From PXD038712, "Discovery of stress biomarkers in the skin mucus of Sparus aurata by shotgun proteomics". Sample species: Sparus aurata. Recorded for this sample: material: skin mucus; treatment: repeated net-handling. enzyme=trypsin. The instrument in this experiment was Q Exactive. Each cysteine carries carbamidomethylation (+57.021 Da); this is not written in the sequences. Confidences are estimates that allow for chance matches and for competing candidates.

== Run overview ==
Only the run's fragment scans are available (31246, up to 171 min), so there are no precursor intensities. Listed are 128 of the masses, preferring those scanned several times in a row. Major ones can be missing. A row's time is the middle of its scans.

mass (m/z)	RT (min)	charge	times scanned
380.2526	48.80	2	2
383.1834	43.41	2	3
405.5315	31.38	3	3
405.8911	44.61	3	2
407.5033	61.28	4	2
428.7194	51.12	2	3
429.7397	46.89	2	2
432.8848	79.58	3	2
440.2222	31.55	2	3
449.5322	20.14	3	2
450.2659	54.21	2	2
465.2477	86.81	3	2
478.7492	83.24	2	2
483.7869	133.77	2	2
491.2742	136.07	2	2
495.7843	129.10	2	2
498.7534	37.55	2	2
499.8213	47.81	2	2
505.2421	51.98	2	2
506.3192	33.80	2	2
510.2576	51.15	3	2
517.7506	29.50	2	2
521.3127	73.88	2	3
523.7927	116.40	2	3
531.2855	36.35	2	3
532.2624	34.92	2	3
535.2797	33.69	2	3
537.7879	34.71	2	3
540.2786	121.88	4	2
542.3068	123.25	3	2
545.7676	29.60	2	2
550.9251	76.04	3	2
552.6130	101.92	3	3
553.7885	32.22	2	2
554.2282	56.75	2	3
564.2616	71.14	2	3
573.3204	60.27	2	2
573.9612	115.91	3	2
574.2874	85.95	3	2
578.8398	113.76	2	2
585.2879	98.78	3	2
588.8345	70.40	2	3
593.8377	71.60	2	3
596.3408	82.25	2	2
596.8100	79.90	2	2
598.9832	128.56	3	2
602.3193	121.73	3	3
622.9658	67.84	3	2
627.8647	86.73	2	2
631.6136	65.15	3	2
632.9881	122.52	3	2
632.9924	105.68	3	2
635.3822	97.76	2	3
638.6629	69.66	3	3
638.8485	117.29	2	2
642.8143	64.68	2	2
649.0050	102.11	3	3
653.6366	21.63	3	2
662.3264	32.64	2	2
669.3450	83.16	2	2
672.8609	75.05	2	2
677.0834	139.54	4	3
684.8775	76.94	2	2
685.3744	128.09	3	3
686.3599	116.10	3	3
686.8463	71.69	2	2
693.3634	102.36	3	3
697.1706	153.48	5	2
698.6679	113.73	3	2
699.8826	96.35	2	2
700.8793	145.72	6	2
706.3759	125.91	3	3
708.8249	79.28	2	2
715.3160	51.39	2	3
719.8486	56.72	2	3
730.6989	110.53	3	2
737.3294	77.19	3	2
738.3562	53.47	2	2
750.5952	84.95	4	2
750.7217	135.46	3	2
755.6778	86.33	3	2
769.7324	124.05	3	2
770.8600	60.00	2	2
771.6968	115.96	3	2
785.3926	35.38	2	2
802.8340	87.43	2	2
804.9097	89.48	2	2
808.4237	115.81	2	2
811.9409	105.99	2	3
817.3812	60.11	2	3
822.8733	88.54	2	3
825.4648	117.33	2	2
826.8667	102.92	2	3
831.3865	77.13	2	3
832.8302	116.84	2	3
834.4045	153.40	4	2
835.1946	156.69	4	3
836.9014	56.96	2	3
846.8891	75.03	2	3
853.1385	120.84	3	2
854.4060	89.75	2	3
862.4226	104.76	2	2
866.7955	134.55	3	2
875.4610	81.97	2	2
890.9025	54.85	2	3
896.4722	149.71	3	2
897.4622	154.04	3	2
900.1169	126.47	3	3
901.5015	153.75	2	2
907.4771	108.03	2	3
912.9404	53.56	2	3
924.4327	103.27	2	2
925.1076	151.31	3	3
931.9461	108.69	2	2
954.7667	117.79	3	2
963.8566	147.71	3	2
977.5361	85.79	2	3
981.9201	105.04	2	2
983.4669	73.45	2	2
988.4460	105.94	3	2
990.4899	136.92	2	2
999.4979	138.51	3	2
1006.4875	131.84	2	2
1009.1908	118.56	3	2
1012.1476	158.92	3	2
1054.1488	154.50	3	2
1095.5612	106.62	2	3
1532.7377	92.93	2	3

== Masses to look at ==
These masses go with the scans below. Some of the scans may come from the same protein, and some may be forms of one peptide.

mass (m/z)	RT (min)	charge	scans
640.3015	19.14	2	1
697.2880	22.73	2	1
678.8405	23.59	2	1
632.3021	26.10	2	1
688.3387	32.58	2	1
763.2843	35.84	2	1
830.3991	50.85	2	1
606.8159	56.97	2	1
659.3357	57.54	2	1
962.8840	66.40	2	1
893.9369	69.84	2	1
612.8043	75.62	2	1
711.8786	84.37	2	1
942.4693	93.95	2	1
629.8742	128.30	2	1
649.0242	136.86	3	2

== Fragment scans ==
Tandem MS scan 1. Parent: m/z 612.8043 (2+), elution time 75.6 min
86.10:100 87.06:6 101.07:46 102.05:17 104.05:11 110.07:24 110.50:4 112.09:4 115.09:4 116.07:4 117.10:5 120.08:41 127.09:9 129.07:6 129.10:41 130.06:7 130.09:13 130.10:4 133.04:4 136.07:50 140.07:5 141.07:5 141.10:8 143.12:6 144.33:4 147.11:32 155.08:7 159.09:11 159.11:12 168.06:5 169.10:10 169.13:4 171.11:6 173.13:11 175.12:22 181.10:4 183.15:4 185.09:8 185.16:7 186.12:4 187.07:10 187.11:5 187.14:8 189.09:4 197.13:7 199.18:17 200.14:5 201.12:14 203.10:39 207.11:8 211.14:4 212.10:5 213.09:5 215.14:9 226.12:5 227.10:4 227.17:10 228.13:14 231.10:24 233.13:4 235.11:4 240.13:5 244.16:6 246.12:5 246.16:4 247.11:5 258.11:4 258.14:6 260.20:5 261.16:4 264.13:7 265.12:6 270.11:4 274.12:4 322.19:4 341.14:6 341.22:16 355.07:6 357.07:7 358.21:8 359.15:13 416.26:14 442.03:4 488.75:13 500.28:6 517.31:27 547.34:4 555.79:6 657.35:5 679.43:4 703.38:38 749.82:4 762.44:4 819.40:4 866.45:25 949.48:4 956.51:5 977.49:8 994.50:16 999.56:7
Peak annotations: 175.12 y1 +R | 246.16 y2 +A | 416.26 y4 +GL | 517.31 y5 +T | 703.38 y6 +W | 866.45 y7 +Y | 994.50 y8 +Q | 231.10 b2 +TE | 359.15 b3 +Q | 500.28 y5-NH3 | 977.49 y8-NH3 | 488.75 y8-H2O++ | 213.09 b2-H2O | 341.14 b3-H2O | 203.10 a2 | 86.10 immonium L/I | 101.07 immonium Q | 102.05 immonium E | 112.09 immonium R-NH3 | 136.07 immonium Y | 159.09 immonium W
First choice: TEQYWTGLAR
Chance of being right: 99%
From: Kelch domain containing 4 (KLHDC4, A0A671UUZ0)

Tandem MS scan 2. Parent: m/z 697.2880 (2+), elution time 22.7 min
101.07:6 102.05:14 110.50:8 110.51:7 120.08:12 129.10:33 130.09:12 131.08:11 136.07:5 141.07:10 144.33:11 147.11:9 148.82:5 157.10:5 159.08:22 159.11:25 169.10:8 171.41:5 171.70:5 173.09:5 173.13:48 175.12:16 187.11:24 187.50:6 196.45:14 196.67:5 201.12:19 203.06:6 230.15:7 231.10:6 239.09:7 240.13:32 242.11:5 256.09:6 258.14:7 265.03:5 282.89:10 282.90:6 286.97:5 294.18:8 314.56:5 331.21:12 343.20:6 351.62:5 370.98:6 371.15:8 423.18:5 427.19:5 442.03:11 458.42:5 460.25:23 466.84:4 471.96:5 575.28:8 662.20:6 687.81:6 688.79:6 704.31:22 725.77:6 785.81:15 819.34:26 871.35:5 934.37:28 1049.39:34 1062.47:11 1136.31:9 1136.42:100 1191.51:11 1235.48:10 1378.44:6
Peak annotations: 175.12 y1 +R | 331.21 y3 +GV | 460.25 y4 +E | 575.28 y5 +D | 704.31 y6 +E | 819.34 y7 +D | 934.37 y8 +D | 1049.39 y9 +D | 1136.42 y10 +S | 1235.48 y11 +V | 159.08 b2 +AS | 258.14 b3 +V | 141.07 b2-H2O | 240.13 b3-H2O | 131.08 a2 | 230.15 a3 | 129.10 GV-CO internal | 157.10 GV internal | 159.11 SV-CO internal | 169.10 SV-H2O internal | 187.11 SV internal | 203.06 SD internal | 102.05 immonium E
First choice: ASVSDDDEDEGVR
Chance of being right: 99%
From: Eukaryotic translation initiation factor 5B (eif5b, A0A671U929)

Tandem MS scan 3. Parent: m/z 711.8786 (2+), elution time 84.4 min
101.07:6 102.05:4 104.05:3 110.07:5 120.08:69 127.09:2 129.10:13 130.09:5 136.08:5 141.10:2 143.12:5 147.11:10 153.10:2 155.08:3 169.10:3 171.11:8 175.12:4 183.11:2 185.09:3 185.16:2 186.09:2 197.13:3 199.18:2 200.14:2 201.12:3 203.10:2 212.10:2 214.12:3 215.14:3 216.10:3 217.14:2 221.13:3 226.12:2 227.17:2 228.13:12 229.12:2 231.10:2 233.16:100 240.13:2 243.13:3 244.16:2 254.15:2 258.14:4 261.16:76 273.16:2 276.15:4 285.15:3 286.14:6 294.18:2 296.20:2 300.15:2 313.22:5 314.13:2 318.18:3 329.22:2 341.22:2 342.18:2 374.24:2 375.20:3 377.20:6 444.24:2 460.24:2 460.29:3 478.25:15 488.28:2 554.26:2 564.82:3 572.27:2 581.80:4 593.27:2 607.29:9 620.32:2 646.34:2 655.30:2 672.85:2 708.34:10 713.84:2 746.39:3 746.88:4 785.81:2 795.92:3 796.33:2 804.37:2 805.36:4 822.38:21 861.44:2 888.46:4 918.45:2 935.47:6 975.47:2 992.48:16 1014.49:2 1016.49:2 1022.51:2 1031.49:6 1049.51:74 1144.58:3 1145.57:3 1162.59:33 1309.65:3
Peak annotations: 147.11 y1 +K | 276.15 y2 +E | 377.20 y3 +T | 478.25 y4 +T | 607.29 y5 +E | 708.34 y6 +T | 822.38 y7 +N | 935.47 y8 +L | 992.48 y9 +G | 1049.51 y10 +G | 1162.59 y11 +I | 581.80 y11++ | 1309.65 y12 +F | 261.16 b2 +LF | 374.24 b3 +I | 488.28 b5 +GG | 129.10 y1-H2O | 130.09 y1-NH3 | 258.14 y2-H2O | 460.24 y4-H2O | 804.37 y7-H2O | 805.36 y7-NH3 | 1031.49 y10-H2O | 1144.58 y11-H2O | 1145.57 y11-NH3 | 233.16 a2 | 460.29 a5 | 143.12 IG-CO internal | 171.11 IG internal | 185.09 TT-H2O internal | 200.14 LN-CO internal | 203.10 TT internal | 216.10 NT internal | 228.13 LN internal | 231.10 TE internal | 285.15 GLN internal | 318.18 FIG internal | 341.22 IGGL internal | 342.18 GGLN internal | 375.20 FIGG internal | 102.05 immonium E | 120.08 immonium F
First choice: LFIGGLNTETTEK
Chance of being right: 99%
From: RNA binding motif protein X-linked (rbmx, A0A671UZJ1)

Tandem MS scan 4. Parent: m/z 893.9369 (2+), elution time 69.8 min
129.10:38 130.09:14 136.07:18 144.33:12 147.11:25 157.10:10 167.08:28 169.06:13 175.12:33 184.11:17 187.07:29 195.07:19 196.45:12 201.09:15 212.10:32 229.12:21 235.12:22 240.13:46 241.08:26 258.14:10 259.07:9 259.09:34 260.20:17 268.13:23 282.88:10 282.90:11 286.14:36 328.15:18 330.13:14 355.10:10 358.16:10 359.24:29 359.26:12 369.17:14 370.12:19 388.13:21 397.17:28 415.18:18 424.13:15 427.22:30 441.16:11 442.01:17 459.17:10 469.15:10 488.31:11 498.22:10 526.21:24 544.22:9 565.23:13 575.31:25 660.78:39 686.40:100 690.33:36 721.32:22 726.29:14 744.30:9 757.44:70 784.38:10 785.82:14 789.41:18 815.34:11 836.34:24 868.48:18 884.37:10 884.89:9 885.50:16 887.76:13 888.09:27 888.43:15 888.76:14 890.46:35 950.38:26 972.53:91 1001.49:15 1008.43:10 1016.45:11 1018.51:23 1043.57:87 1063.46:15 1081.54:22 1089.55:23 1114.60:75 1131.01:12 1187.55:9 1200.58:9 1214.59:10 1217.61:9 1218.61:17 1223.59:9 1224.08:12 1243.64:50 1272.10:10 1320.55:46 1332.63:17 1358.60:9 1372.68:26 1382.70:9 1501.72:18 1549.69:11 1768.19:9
Peak annotations: 147.11 y1 +K | 260.20 y2 +I | 359.26 y3 +V | 488.31 y4 +E | 686.40 y6 +PT | 757.44 y7 +A | 885.50 y8 +Q | 972.53 y9 +S | 1043.57 y10 +A | 1114.60 y11 +A | 1243.64 y12 +E | 1372.68 y13 +E | 1501.72 y14 +E | 187.07 b2 +EG | 286.14 b3 +V | 415.18 b4 +E | 544.22 b5 +E | 744.30 b7 +EA | 815.34 b8 +A | 129.10 y1-H2O | 130.09 y1-NH3 | 868.48 y8-NH3 | 169.06 b2-H2O | 268.13 b3-H2O | 397.17 b4-H2O | 526.21 b5-H2O | 726.29 b7-H2O | 258.14 a3 | 328.15 PTE internal | 330.13 EEA internal | 358.16 VEE internal | 370.12 EEE-H2O internal | 388.13 EEE internal | 427.22 PTEV internal | 459.17 EEEA internal
First choice: EGVEEEAASQAPTEVIK
Chance of being right: 99%
From: Kelch domain containing 4 (KLHDC4, A0A671UUZ0)

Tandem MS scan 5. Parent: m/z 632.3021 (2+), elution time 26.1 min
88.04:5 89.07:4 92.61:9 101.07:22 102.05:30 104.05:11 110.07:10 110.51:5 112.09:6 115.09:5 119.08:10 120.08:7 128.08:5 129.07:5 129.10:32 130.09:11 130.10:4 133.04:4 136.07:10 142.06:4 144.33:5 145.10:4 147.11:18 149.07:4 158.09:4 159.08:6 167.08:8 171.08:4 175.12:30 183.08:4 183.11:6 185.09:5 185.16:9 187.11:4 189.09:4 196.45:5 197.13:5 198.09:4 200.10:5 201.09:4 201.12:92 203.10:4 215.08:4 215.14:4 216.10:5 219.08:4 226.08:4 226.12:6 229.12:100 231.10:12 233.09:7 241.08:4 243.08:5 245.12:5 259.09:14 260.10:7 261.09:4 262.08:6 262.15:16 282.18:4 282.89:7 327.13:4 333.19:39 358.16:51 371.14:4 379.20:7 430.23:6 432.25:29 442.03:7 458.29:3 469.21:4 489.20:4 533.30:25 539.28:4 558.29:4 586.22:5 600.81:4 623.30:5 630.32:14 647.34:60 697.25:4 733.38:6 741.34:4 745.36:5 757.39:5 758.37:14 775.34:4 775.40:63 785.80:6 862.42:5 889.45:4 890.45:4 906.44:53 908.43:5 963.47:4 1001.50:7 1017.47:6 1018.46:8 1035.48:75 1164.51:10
Peak annotations: 175.12 y1 +R | 262.15 y2 +S | 333.19 y3 +A | 432.25 y4 +V | 533.30 y5 +T | 647.34 y6 +N | 775.40 y7 +Q | 906.44 y8 +M | 1035.48 y9 +E | 1164.51 y10 +E | 229.12 b2 +VE | 358.16 b3 +E | 489.20 b4 +M | 158.09 y1-NH3 | 245.12 y2-NH3 | 630.32 y6-NH3 | 757.39 y7-H2O | 758.37 y7-NH3 | 379.20 y7-H2O++ | 1017.47 y9-H2O | 1018.46 y9-NH3 | 201.12 a2 | 159.08 AS internal | 198.09 NT-H2O internal | 216.10 NT internal | 231.10 EE-CO internal | 233.09 EM-CO internal | 241.08 EE-H2O internal | 243.08 EM-H2O internal | 259.09 EE internal | 260.10 MQ internal | 261.09 EM internal | 101.07 immonium Q | 102.05 immonium E | 104.05 immonium M | 112.09 immonium R-NH3
First choice: VEEMQNTVASR
Chance of being right: 99%
From: Golgin A3 (GOLGA3, A0A671TGZ9)

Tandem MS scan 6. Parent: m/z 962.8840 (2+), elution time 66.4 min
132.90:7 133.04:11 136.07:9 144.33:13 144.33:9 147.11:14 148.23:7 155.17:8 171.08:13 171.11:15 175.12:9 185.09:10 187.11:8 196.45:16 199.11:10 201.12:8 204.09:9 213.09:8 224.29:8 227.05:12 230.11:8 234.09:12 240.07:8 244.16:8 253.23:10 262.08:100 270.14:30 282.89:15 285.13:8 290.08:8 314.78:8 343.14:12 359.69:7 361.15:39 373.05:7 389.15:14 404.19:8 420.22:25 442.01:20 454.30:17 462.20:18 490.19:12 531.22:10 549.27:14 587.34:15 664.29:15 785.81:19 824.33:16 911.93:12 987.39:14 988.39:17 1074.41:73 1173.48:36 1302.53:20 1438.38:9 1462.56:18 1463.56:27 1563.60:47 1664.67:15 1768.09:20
Peak annotations: no ion series assigned
First choice: no confident match

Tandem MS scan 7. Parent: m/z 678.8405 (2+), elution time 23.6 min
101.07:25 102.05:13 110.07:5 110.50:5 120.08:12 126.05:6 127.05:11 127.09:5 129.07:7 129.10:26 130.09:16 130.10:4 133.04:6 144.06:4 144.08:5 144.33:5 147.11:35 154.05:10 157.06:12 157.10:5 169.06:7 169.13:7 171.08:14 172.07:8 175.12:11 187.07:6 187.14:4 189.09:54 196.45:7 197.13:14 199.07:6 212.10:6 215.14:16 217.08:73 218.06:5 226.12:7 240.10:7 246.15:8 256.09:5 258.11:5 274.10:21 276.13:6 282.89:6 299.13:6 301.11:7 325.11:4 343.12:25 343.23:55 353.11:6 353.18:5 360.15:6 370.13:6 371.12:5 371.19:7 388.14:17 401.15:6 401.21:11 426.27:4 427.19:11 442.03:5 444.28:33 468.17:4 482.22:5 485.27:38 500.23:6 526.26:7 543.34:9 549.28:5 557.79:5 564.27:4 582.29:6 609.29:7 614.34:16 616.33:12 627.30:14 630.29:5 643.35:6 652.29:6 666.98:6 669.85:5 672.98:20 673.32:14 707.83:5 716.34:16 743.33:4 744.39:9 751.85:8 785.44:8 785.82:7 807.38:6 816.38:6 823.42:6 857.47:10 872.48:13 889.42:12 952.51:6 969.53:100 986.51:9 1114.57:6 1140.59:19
Peak annotations: 147.11 y1 +K | 343.23 y3 +PV | 444.28 y4 +T | 543.34 y5 +V | 785.44 y7 +NQ | 872.48 y8 +S | 969.53 y9 +P | 485.27 y9++ | 1140.59 y11 +GN | 217.08 b2 +SE | 274.10 b3 +G | 388.14 b4 +N | 129.10 y1-H2O | 130.09 y1-NH3 | 426.27 y4-H2O | 952.51 y9-NH3 | 199.07 b2-H2O | 256.09 b3-H2O | 370.13 b4-H2O | 371.12 b4-NH3 | 468.17 b5-NH3 | 189.09 a2 | 360.15 a4 | 144.08 GN-CO internal | 169.06 EG-H2O internal | 169.13 PV-CO internal | 172.07 GN internal | 187.07 EG internal | 197.13 PV internal | 212.10 NP internal | 299.13 NPS internal | 301.11 EGN internal | 427.19 PSNQ internal | 526.26 PSNQV internal | 627.30 PSNQVT internal | 101.07 immonium Q | 102.05 immonium E
First choice: SEGNPSNQVTPVK
Chance of being right: 99%
From: Golgin A3 (GOLGA3, A0A671TGZ9)

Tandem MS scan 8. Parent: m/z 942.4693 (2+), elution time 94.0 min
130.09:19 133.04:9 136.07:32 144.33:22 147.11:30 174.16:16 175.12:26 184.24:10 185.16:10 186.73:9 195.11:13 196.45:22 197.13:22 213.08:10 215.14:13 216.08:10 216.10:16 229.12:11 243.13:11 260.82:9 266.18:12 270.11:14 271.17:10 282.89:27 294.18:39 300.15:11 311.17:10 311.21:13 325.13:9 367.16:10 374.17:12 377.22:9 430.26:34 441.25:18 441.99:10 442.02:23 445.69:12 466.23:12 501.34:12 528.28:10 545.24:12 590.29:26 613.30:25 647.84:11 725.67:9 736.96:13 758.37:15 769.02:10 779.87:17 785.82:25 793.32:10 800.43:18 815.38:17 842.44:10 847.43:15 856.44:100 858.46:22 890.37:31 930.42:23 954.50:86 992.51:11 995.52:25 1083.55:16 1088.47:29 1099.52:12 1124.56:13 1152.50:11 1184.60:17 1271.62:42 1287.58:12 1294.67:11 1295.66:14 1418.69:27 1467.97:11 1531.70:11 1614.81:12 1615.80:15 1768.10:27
Peak annotations: 147.11 y1 +K | 430.26 y4 +PSV | 590.29 y5 +C | 800.43 y7 +PI | 954.50 y9 +PG | 1083.55 y10 +E | 1184.60 y11 +T | 1271.62 y12 +S | 1418.69 y13 +F | 1614.81 y15 +PV | 856.44 y16++ +P | 270.11 b3 +GDP | 367.16 b4 +P | 466.23 b5 +V | 613.30 b6 +F | 930.42 b9 +STE | 130.09 y1-NH3 | 847.43 y16-H2O++ | 294.18 PPV internal | 441.25 PPVF internal | 528.28 PPVFS internal | 133.04 immonium C(cam) | 1615.80 y15 M+1
First choice: GDPPVFSTEPGPICPSVK
Chance of being right: 90%
From: NACHT domain-containing protein (A0A671Y4N1)

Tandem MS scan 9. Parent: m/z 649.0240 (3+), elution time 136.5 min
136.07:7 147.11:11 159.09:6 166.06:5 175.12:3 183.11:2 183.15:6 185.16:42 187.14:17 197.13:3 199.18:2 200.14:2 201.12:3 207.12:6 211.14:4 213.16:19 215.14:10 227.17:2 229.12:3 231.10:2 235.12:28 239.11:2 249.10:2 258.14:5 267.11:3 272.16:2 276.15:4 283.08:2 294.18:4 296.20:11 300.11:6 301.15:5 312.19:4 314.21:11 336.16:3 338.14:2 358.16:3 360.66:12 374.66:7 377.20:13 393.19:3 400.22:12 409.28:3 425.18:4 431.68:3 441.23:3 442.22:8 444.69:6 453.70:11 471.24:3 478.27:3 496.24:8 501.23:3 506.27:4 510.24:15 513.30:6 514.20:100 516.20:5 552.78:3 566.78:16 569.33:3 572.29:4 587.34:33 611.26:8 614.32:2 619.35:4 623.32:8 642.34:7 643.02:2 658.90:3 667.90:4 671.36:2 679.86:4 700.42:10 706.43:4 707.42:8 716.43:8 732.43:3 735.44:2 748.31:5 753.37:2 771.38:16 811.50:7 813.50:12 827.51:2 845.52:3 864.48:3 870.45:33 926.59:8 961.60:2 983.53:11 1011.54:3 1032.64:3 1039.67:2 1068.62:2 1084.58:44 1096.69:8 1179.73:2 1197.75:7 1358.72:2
Peak annotations: no ion series assigned
First choice: unassigned

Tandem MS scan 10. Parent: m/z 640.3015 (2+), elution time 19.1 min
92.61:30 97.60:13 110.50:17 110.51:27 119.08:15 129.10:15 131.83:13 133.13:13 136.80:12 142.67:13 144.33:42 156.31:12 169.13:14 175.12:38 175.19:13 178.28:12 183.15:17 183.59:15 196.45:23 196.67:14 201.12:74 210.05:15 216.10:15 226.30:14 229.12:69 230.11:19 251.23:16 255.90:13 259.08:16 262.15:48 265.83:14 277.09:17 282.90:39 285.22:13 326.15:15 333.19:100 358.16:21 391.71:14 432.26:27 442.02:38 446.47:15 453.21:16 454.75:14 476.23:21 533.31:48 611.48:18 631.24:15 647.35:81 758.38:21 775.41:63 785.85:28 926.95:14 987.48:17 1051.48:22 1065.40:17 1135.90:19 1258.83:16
Against scan 5, the neutral mass is about 16.00 Da heavier. Recurring here: that scan's b3, y1, y2, y3, y4, y5, y6 and y7. Shifted by that mass: that scan's y9 to 1051.48.
Peak annotations: 175.12 y1 +R | 262.15 y2 +S | 333.19 y3 +A | 432.26 y4 +V | 533.31 y5 +T | 647.35 y6 +N | 775.41 y7 +Q | 1051.48 y9 +EM[+15.9949] | 229.12 b2 +VE | 358.16 b3 +E | 758.38 y7-NH3 | 453.21 y8-NH3++ | 987.48 y9-CH4SO | 201.12 a2 | 216.10 NT internal | 259.08 EM[+15.9949]-H2O internal | 277.09 EM[+15.9949] internal
First choice: VEEM[+15.9949]QNTVASR
Chance of being right: 99%
From: Golgin A3 (GOLGA3, A0A671TGZ9)

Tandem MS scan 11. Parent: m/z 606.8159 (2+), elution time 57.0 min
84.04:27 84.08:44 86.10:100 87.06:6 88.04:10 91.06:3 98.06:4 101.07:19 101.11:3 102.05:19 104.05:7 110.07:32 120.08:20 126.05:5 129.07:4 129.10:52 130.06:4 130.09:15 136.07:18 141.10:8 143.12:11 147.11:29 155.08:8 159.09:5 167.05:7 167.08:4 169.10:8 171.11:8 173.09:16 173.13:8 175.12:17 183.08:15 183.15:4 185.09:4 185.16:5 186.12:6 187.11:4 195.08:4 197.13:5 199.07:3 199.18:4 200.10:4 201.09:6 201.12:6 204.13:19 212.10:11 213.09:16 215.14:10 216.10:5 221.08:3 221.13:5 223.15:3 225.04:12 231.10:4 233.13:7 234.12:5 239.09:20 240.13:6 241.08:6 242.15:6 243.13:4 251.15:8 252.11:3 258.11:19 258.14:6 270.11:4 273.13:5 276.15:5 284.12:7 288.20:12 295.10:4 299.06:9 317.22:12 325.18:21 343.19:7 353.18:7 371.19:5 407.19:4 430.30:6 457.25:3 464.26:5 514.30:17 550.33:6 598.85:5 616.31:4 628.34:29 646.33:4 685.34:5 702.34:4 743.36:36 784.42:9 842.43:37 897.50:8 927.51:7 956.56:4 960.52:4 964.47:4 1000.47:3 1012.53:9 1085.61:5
Peak annotations: 175.12 y1 +R | 288.20 y2 +L | 514.30 y4 +PE | 628.34 y5 +N | 743.36 y6 +D | 842.43 y7 +V | 1012.53 y9 +GL | 201.09 b2 +EA | 258.11 b3 +G | 371.19 b4 +L | 183.08 b2-H2O | 353.18 b4-H2O | 102.05 a1 | 173.09 a2 | 343.19 a4 | 242.15 AGL internal | 84.04 immonium E-H2O | 86.10 immonium L/I | 87.06 immonium N | 88.04 immonium D
First choice: EAGLVDNPELR
Chance of being right: 99%
From: F-box protein 22 (FBXO22, A0A671WF76)
Likely interfering peptide: KEDAQLVILGK, 2+, precursor 607.36. Ions: 147.11 y1 | 204.13 y2 | 258.14 b2 | 317.22 y3 | 430.30 y4 | 685.34 b6 | 784.42 b7 | 897.50 b8 | 956.56 y9 | 1085.61 y10

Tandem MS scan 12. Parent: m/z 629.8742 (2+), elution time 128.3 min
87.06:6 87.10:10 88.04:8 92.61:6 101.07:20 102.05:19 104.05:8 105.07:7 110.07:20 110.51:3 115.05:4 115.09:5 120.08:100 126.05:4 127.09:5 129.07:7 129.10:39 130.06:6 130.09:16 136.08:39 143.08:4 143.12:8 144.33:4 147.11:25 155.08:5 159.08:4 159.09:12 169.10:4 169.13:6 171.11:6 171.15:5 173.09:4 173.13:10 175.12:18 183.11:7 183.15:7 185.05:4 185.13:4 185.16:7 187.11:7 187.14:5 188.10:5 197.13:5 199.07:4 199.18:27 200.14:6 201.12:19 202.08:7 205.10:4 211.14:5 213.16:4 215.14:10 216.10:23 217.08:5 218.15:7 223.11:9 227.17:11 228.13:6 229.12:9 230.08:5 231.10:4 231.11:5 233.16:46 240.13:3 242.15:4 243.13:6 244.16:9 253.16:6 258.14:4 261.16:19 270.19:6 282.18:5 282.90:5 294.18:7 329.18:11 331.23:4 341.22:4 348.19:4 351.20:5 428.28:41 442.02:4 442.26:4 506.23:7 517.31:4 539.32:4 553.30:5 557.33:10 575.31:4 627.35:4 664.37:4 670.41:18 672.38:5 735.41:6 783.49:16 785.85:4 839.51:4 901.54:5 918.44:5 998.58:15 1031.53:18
Peak annotations: 147.11 y1 +K | 218.15 y2 +A | 331.23 y3 +L | 428.28 y4 +P | 557.33 y5 +E | 670.41 y6 +L | 783.49 y7 +I | 998.58 y9 +SQ | 261.16 b2 +FL | 348.19 b3 +S | 129.10 y1-H2O | 130.09 y1-NH3 | 200.14 y2-H2O | 201.12 y2-NH3 | 539.32 y5-H2O | 233.16 a2 | 282.18 PLA internal | 329.18 LSQ internal | 442.26 LSQI internal | 101.07 immonium Q | 102.05 immonium E | 120.08 immonium F
First choice: FLSQILEPLAK
Chance of being right: 99%
From: F-box protein 22 (FBXO22, A0A671WF76)

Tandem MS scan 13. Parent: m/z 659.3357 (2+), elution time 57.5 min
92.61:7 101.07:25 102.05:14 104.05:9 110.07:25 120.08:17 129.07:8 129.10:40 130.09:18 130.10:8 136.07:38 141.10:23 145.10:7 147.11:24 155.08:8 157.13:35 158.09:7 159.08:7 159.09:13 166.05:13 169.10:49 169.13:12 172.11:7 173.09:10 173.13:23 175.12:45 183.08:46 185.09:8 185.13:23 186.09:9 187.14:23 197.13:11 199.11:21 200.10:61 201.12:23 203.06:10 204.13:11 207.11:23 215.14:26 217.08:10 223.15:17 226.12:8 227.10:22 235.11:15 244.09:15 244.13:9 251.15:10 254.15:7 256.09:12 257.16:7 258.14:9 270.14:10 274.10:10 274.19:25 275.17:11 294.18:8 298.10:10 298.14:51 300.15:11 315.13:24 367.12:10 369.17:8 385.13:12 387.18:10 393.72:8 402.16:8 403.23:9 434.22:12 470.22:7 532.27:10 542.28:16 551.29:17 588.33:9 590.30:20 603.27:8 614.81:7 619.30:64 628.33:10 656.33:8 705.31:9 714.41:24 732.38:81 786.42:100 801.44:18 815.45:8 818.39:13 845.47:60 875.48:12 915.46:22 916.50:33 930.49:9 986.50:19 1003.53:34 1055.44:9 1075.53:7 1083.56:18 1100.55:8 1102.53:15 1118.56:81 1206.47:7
Peak annotations: 175.12 y1 +R | 274.19 y2 +V | 403.23 y3 +E | 532.27 y4 +E | 619.30 y5 +S | 732.38 y6 +L | 845.47 y7 +L | 916.50 y8 +A | 1003.53 y9 +S | 1118.56 y10 +D | 200.10 b2 +AQ | 315.13 b3 +D | 402.16 b4 +S | 158.09 y1-NH3 | 257.16 y2-NH3 | 986.50 y9-NH3 | 1100.55 y10-H2O | 614.81 y11-H2O++ | 183.08 b2-NH3 | 298.10 b3-NH3 | 385.13 b4-NH3 | 172.11 a2 | 256.09 DSA-H2O internal | 274.10 DSA internal | 387.18 DSAL internal | 101.07 immonium Q | 102.05 immonium E
First choice: AQDSALLSEEVR
Chance of being right: 99%
From: E3 ubiquitin protein ligase (RNF20, A0A671WVH7)

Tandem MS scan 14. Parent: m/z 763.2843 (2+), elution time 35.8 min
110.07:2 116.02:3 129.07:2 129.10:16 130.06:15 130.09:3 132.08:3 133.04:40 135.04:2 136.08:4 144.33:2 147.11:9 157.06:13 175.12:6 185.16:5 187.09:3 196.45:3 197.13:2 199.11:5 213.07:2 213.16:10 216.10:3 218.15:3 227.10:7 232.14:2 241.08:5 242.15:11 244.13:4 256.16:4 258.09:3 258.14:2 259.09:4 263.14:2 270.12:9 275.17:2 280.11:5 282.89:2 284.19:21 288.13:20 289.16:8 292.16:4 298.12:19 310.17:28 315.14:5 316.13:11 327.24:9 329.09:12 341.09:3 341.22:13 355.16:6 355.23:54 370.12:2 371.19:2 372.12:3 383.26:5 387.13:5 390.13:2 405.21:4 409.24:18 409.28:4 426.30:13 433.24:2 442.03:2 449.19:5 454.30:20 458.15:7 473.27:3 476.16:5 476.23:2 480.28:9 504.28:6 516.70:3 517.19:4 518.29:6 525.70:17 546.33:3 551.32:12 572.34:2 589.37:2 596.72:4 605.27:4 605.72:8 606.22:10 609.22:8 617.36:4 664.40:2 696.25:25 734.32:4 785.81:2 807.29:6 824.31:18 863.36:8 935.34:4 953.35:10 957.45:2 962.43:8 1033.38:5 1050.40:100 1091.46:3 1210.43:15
Peak annotations: 147.11 y1 +K | 218.15 y2 +A | 476.23 y4 +EE | 605.27 y5 +E | 734.32 y6 +E | 129.10 y1-H2O | 130.09 y1-NH3
First choice: SESEEDDEEEEAK
Chance of being right: 55%
Alternatives: another sequence or form, probability 45%
From: Kelch domain containing 4 (KLHDC4, A0A671UUZ0), if the peptide is right

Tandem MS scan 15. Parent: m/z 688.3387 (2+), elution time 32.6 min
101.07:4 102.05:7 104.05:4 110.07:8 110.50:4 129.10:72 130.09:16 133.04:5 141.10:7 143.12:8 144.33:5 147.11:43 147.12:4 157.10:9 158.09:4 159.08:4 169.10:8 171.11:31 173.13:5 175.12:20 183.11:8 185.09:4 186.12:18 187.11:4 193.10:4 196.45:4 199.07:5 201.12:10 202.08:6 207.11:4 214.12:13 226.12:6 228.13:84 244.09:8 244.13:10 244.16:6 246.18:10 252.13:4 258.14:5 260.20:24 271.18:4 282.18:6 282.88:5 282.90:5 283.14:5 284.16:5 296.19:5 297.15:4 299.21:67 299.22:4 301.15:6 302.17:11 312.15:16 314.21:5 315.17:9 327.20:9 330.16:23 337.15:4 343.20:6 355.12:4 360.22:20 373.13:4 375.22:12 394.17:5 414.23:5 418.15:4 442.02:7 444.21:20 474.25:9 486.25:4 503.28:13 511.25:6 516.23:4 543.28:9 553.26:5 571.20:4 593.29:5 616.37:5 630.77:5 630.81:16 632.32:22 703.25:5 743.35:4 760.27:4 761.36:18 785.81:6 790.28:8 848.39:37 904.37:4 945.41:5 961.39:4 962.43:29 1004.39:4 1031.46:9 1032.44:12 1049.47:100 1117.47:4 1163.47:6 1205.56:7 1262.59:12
Peak annotations: 147.11 y1 +K | 260.20 y2 +I | 375.22 y3 +D | 503.28 y4 +Q | 632.32 y5 +E | 761.36 y6 +E | 848.39 y7 +S | 962.43 y8 +N | 1049.47 y9 +S | 1205.56 y11 +GV | 1262.59 y12 +G | 171.11 b2 +LG | 228.13 b3 +G | 327.20 b4 +V | 414.23 b5 +S | 129.10 y1-H2O | 130.09 y1-NH3 | 486.25 y4-NH3 | 743.35 y6-H2O | 945.41 y8-NH3 | 1031.46 y9-H2O | 1032.44 y9-NH3 | 516.23 y9-H2O++ | 511.25 b6-NH3 | 143.12 a2 | 299.21 a4 | 157.10 GV internal | 169.10 VS-H2O internal | 187.11 VS internal | 202.08 SN internal | 214.12 GGV internal | 226.12 GVS-H2O internal | 244.09 QD internal | 244.13 GVS internal | 283.14 VSN-H2O internal | 301.15 VSN internal | 355.12 EQD-H2O internal | 373.13 EQD internal | 418.15 SNSE internal | 101.07 immonium Q | 102.05 immonium E
First choice: LGGVSNSEEQDIK
Chance of being right: 99%
From: E3 ubiquitin protein ligase (RNF20, A0A671WVH7)

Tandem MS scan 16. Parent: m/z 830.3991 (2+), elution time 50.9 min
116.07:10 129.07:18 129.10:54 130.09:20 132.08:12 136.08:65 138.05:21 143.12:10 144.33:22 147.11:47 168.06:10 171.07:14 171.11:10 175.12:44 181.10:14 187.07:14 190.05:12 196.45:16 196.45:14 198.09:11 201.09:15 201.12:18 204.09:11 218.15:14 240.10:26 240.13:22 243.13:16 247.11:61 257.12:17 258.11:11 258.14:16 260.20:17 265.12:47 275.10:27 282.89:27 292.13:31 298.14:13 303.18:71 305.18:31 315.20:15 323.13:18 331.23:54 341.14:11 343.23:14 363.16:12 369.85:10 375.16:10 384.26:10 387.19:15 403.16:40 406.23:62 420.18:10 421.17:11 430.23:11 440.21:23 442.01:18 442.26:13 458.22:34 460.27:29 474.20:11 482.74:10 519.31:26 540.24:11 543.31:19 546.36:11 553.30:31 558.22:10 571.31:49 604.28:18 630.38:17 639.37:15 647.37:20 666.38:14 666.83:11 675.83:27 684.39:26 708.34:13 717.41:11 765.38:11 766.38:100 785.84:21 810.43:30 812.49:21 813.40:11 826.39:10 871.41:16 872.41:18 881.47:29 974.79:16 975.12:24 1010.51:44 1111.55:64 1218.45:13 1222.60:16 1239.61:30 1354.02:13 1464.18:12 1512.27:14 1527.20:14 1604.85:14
Peak annotations: 147.11 y1 +K | 218.15 y2 +A | 305.18 y3 +S | 406.23 y4 +T | 519.31 y5 +I | 647.37 y6 +Q | 810.43 y7 +Y | 881.47 y8 +A | 1010.51 y9 +E | 1111.55 y10 +T | 1239.61 y11 +Q | 421.17 b3 +EYQ | 129.10 y1-H2O | 130.09 y1-NH3 | 201.12 y2-NH3 | 1222.60 y11-NH3 | 275.10 b2-H2O | 403.16 b3-H2O | 265.12 a2 | 363.16 AYQ internal | 420.18 YQQ internal | 430.23 QITS internal | 136.08 immonium Y
First choice: EYQQTEAYQITSAK
Chance of being right: 99%
From: High mobility group 20B (HMG20B, A0A671UIL2)

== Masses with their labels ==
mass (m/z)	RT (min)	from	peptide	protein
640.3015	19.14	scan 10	VEEM[+15.9949]QNTVASR	GOLGA3
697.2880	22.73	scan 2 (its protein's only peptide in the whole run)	ASVSDDDEDEGVR	eif5b (rests on one peptide)
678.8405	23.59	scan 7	SEGNPSNQVTPVK	GOLGA3
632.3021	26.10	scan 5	VEEMQNTVASR	GOLGA3
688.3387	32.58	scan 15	LGGVSNSEEQDIK	RNF20
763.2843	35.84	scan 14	SESEEDDEEEEAK (uncertain)	KLHDC4, if the peptide is right
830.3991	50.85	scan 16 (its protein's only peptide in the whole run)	EYQQTEAYQITSAK	HMG20B (rests on one peptide)
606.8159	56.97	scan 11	EAGLVDNPELR	FBXO22
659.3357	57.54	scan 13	AQDSALLSEEVR	RNF20
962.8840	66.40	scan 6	no label	-
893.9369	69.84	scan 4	EGVEEEAASQAPTEVIK	KLHDC4
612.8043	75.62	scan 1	TEQYWTGLAR	KLHDC4
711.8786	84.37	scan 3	LFIGGLNTETTEK	rbmx
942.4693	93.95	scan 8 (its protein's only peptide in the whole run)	GDPPVFSTEPGPICPSVK	NACHT domain-containing protein (A0A671Y4N1) (rests on one peptide)
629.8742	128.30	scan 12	FLSQILEPLAK	FBXO22
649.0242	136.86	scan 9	no label	-

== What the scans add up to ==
- Scans 1 and 4: 2 peptides of Kelch domain containing 4 (KLHDC4, A0A671UUZ0). These scans cover residues 378-394 and 551-560 of its 587 residues. Scan 14 may belong here too.
- Scans 5, 7 and 10: 2 peptides of Golgin A3 (GOLGA3, A0A671TGZ9). These scans cover residues 557-567 and 1426-1438 of its 1538 residues.
- Scans 11 and 12: 2 peptides of F-box protein 22 (FBXO22, A0A671WF76). These scans cover residues 200-210 and 227-237 of its 387 residues.
- Scans 13 and 15: 2 peptides of E3 ubiquitin protein ligase (RNF20, A0A671WVH7). These scans cover residues 51-63 and 883-894 of its 1022 residues.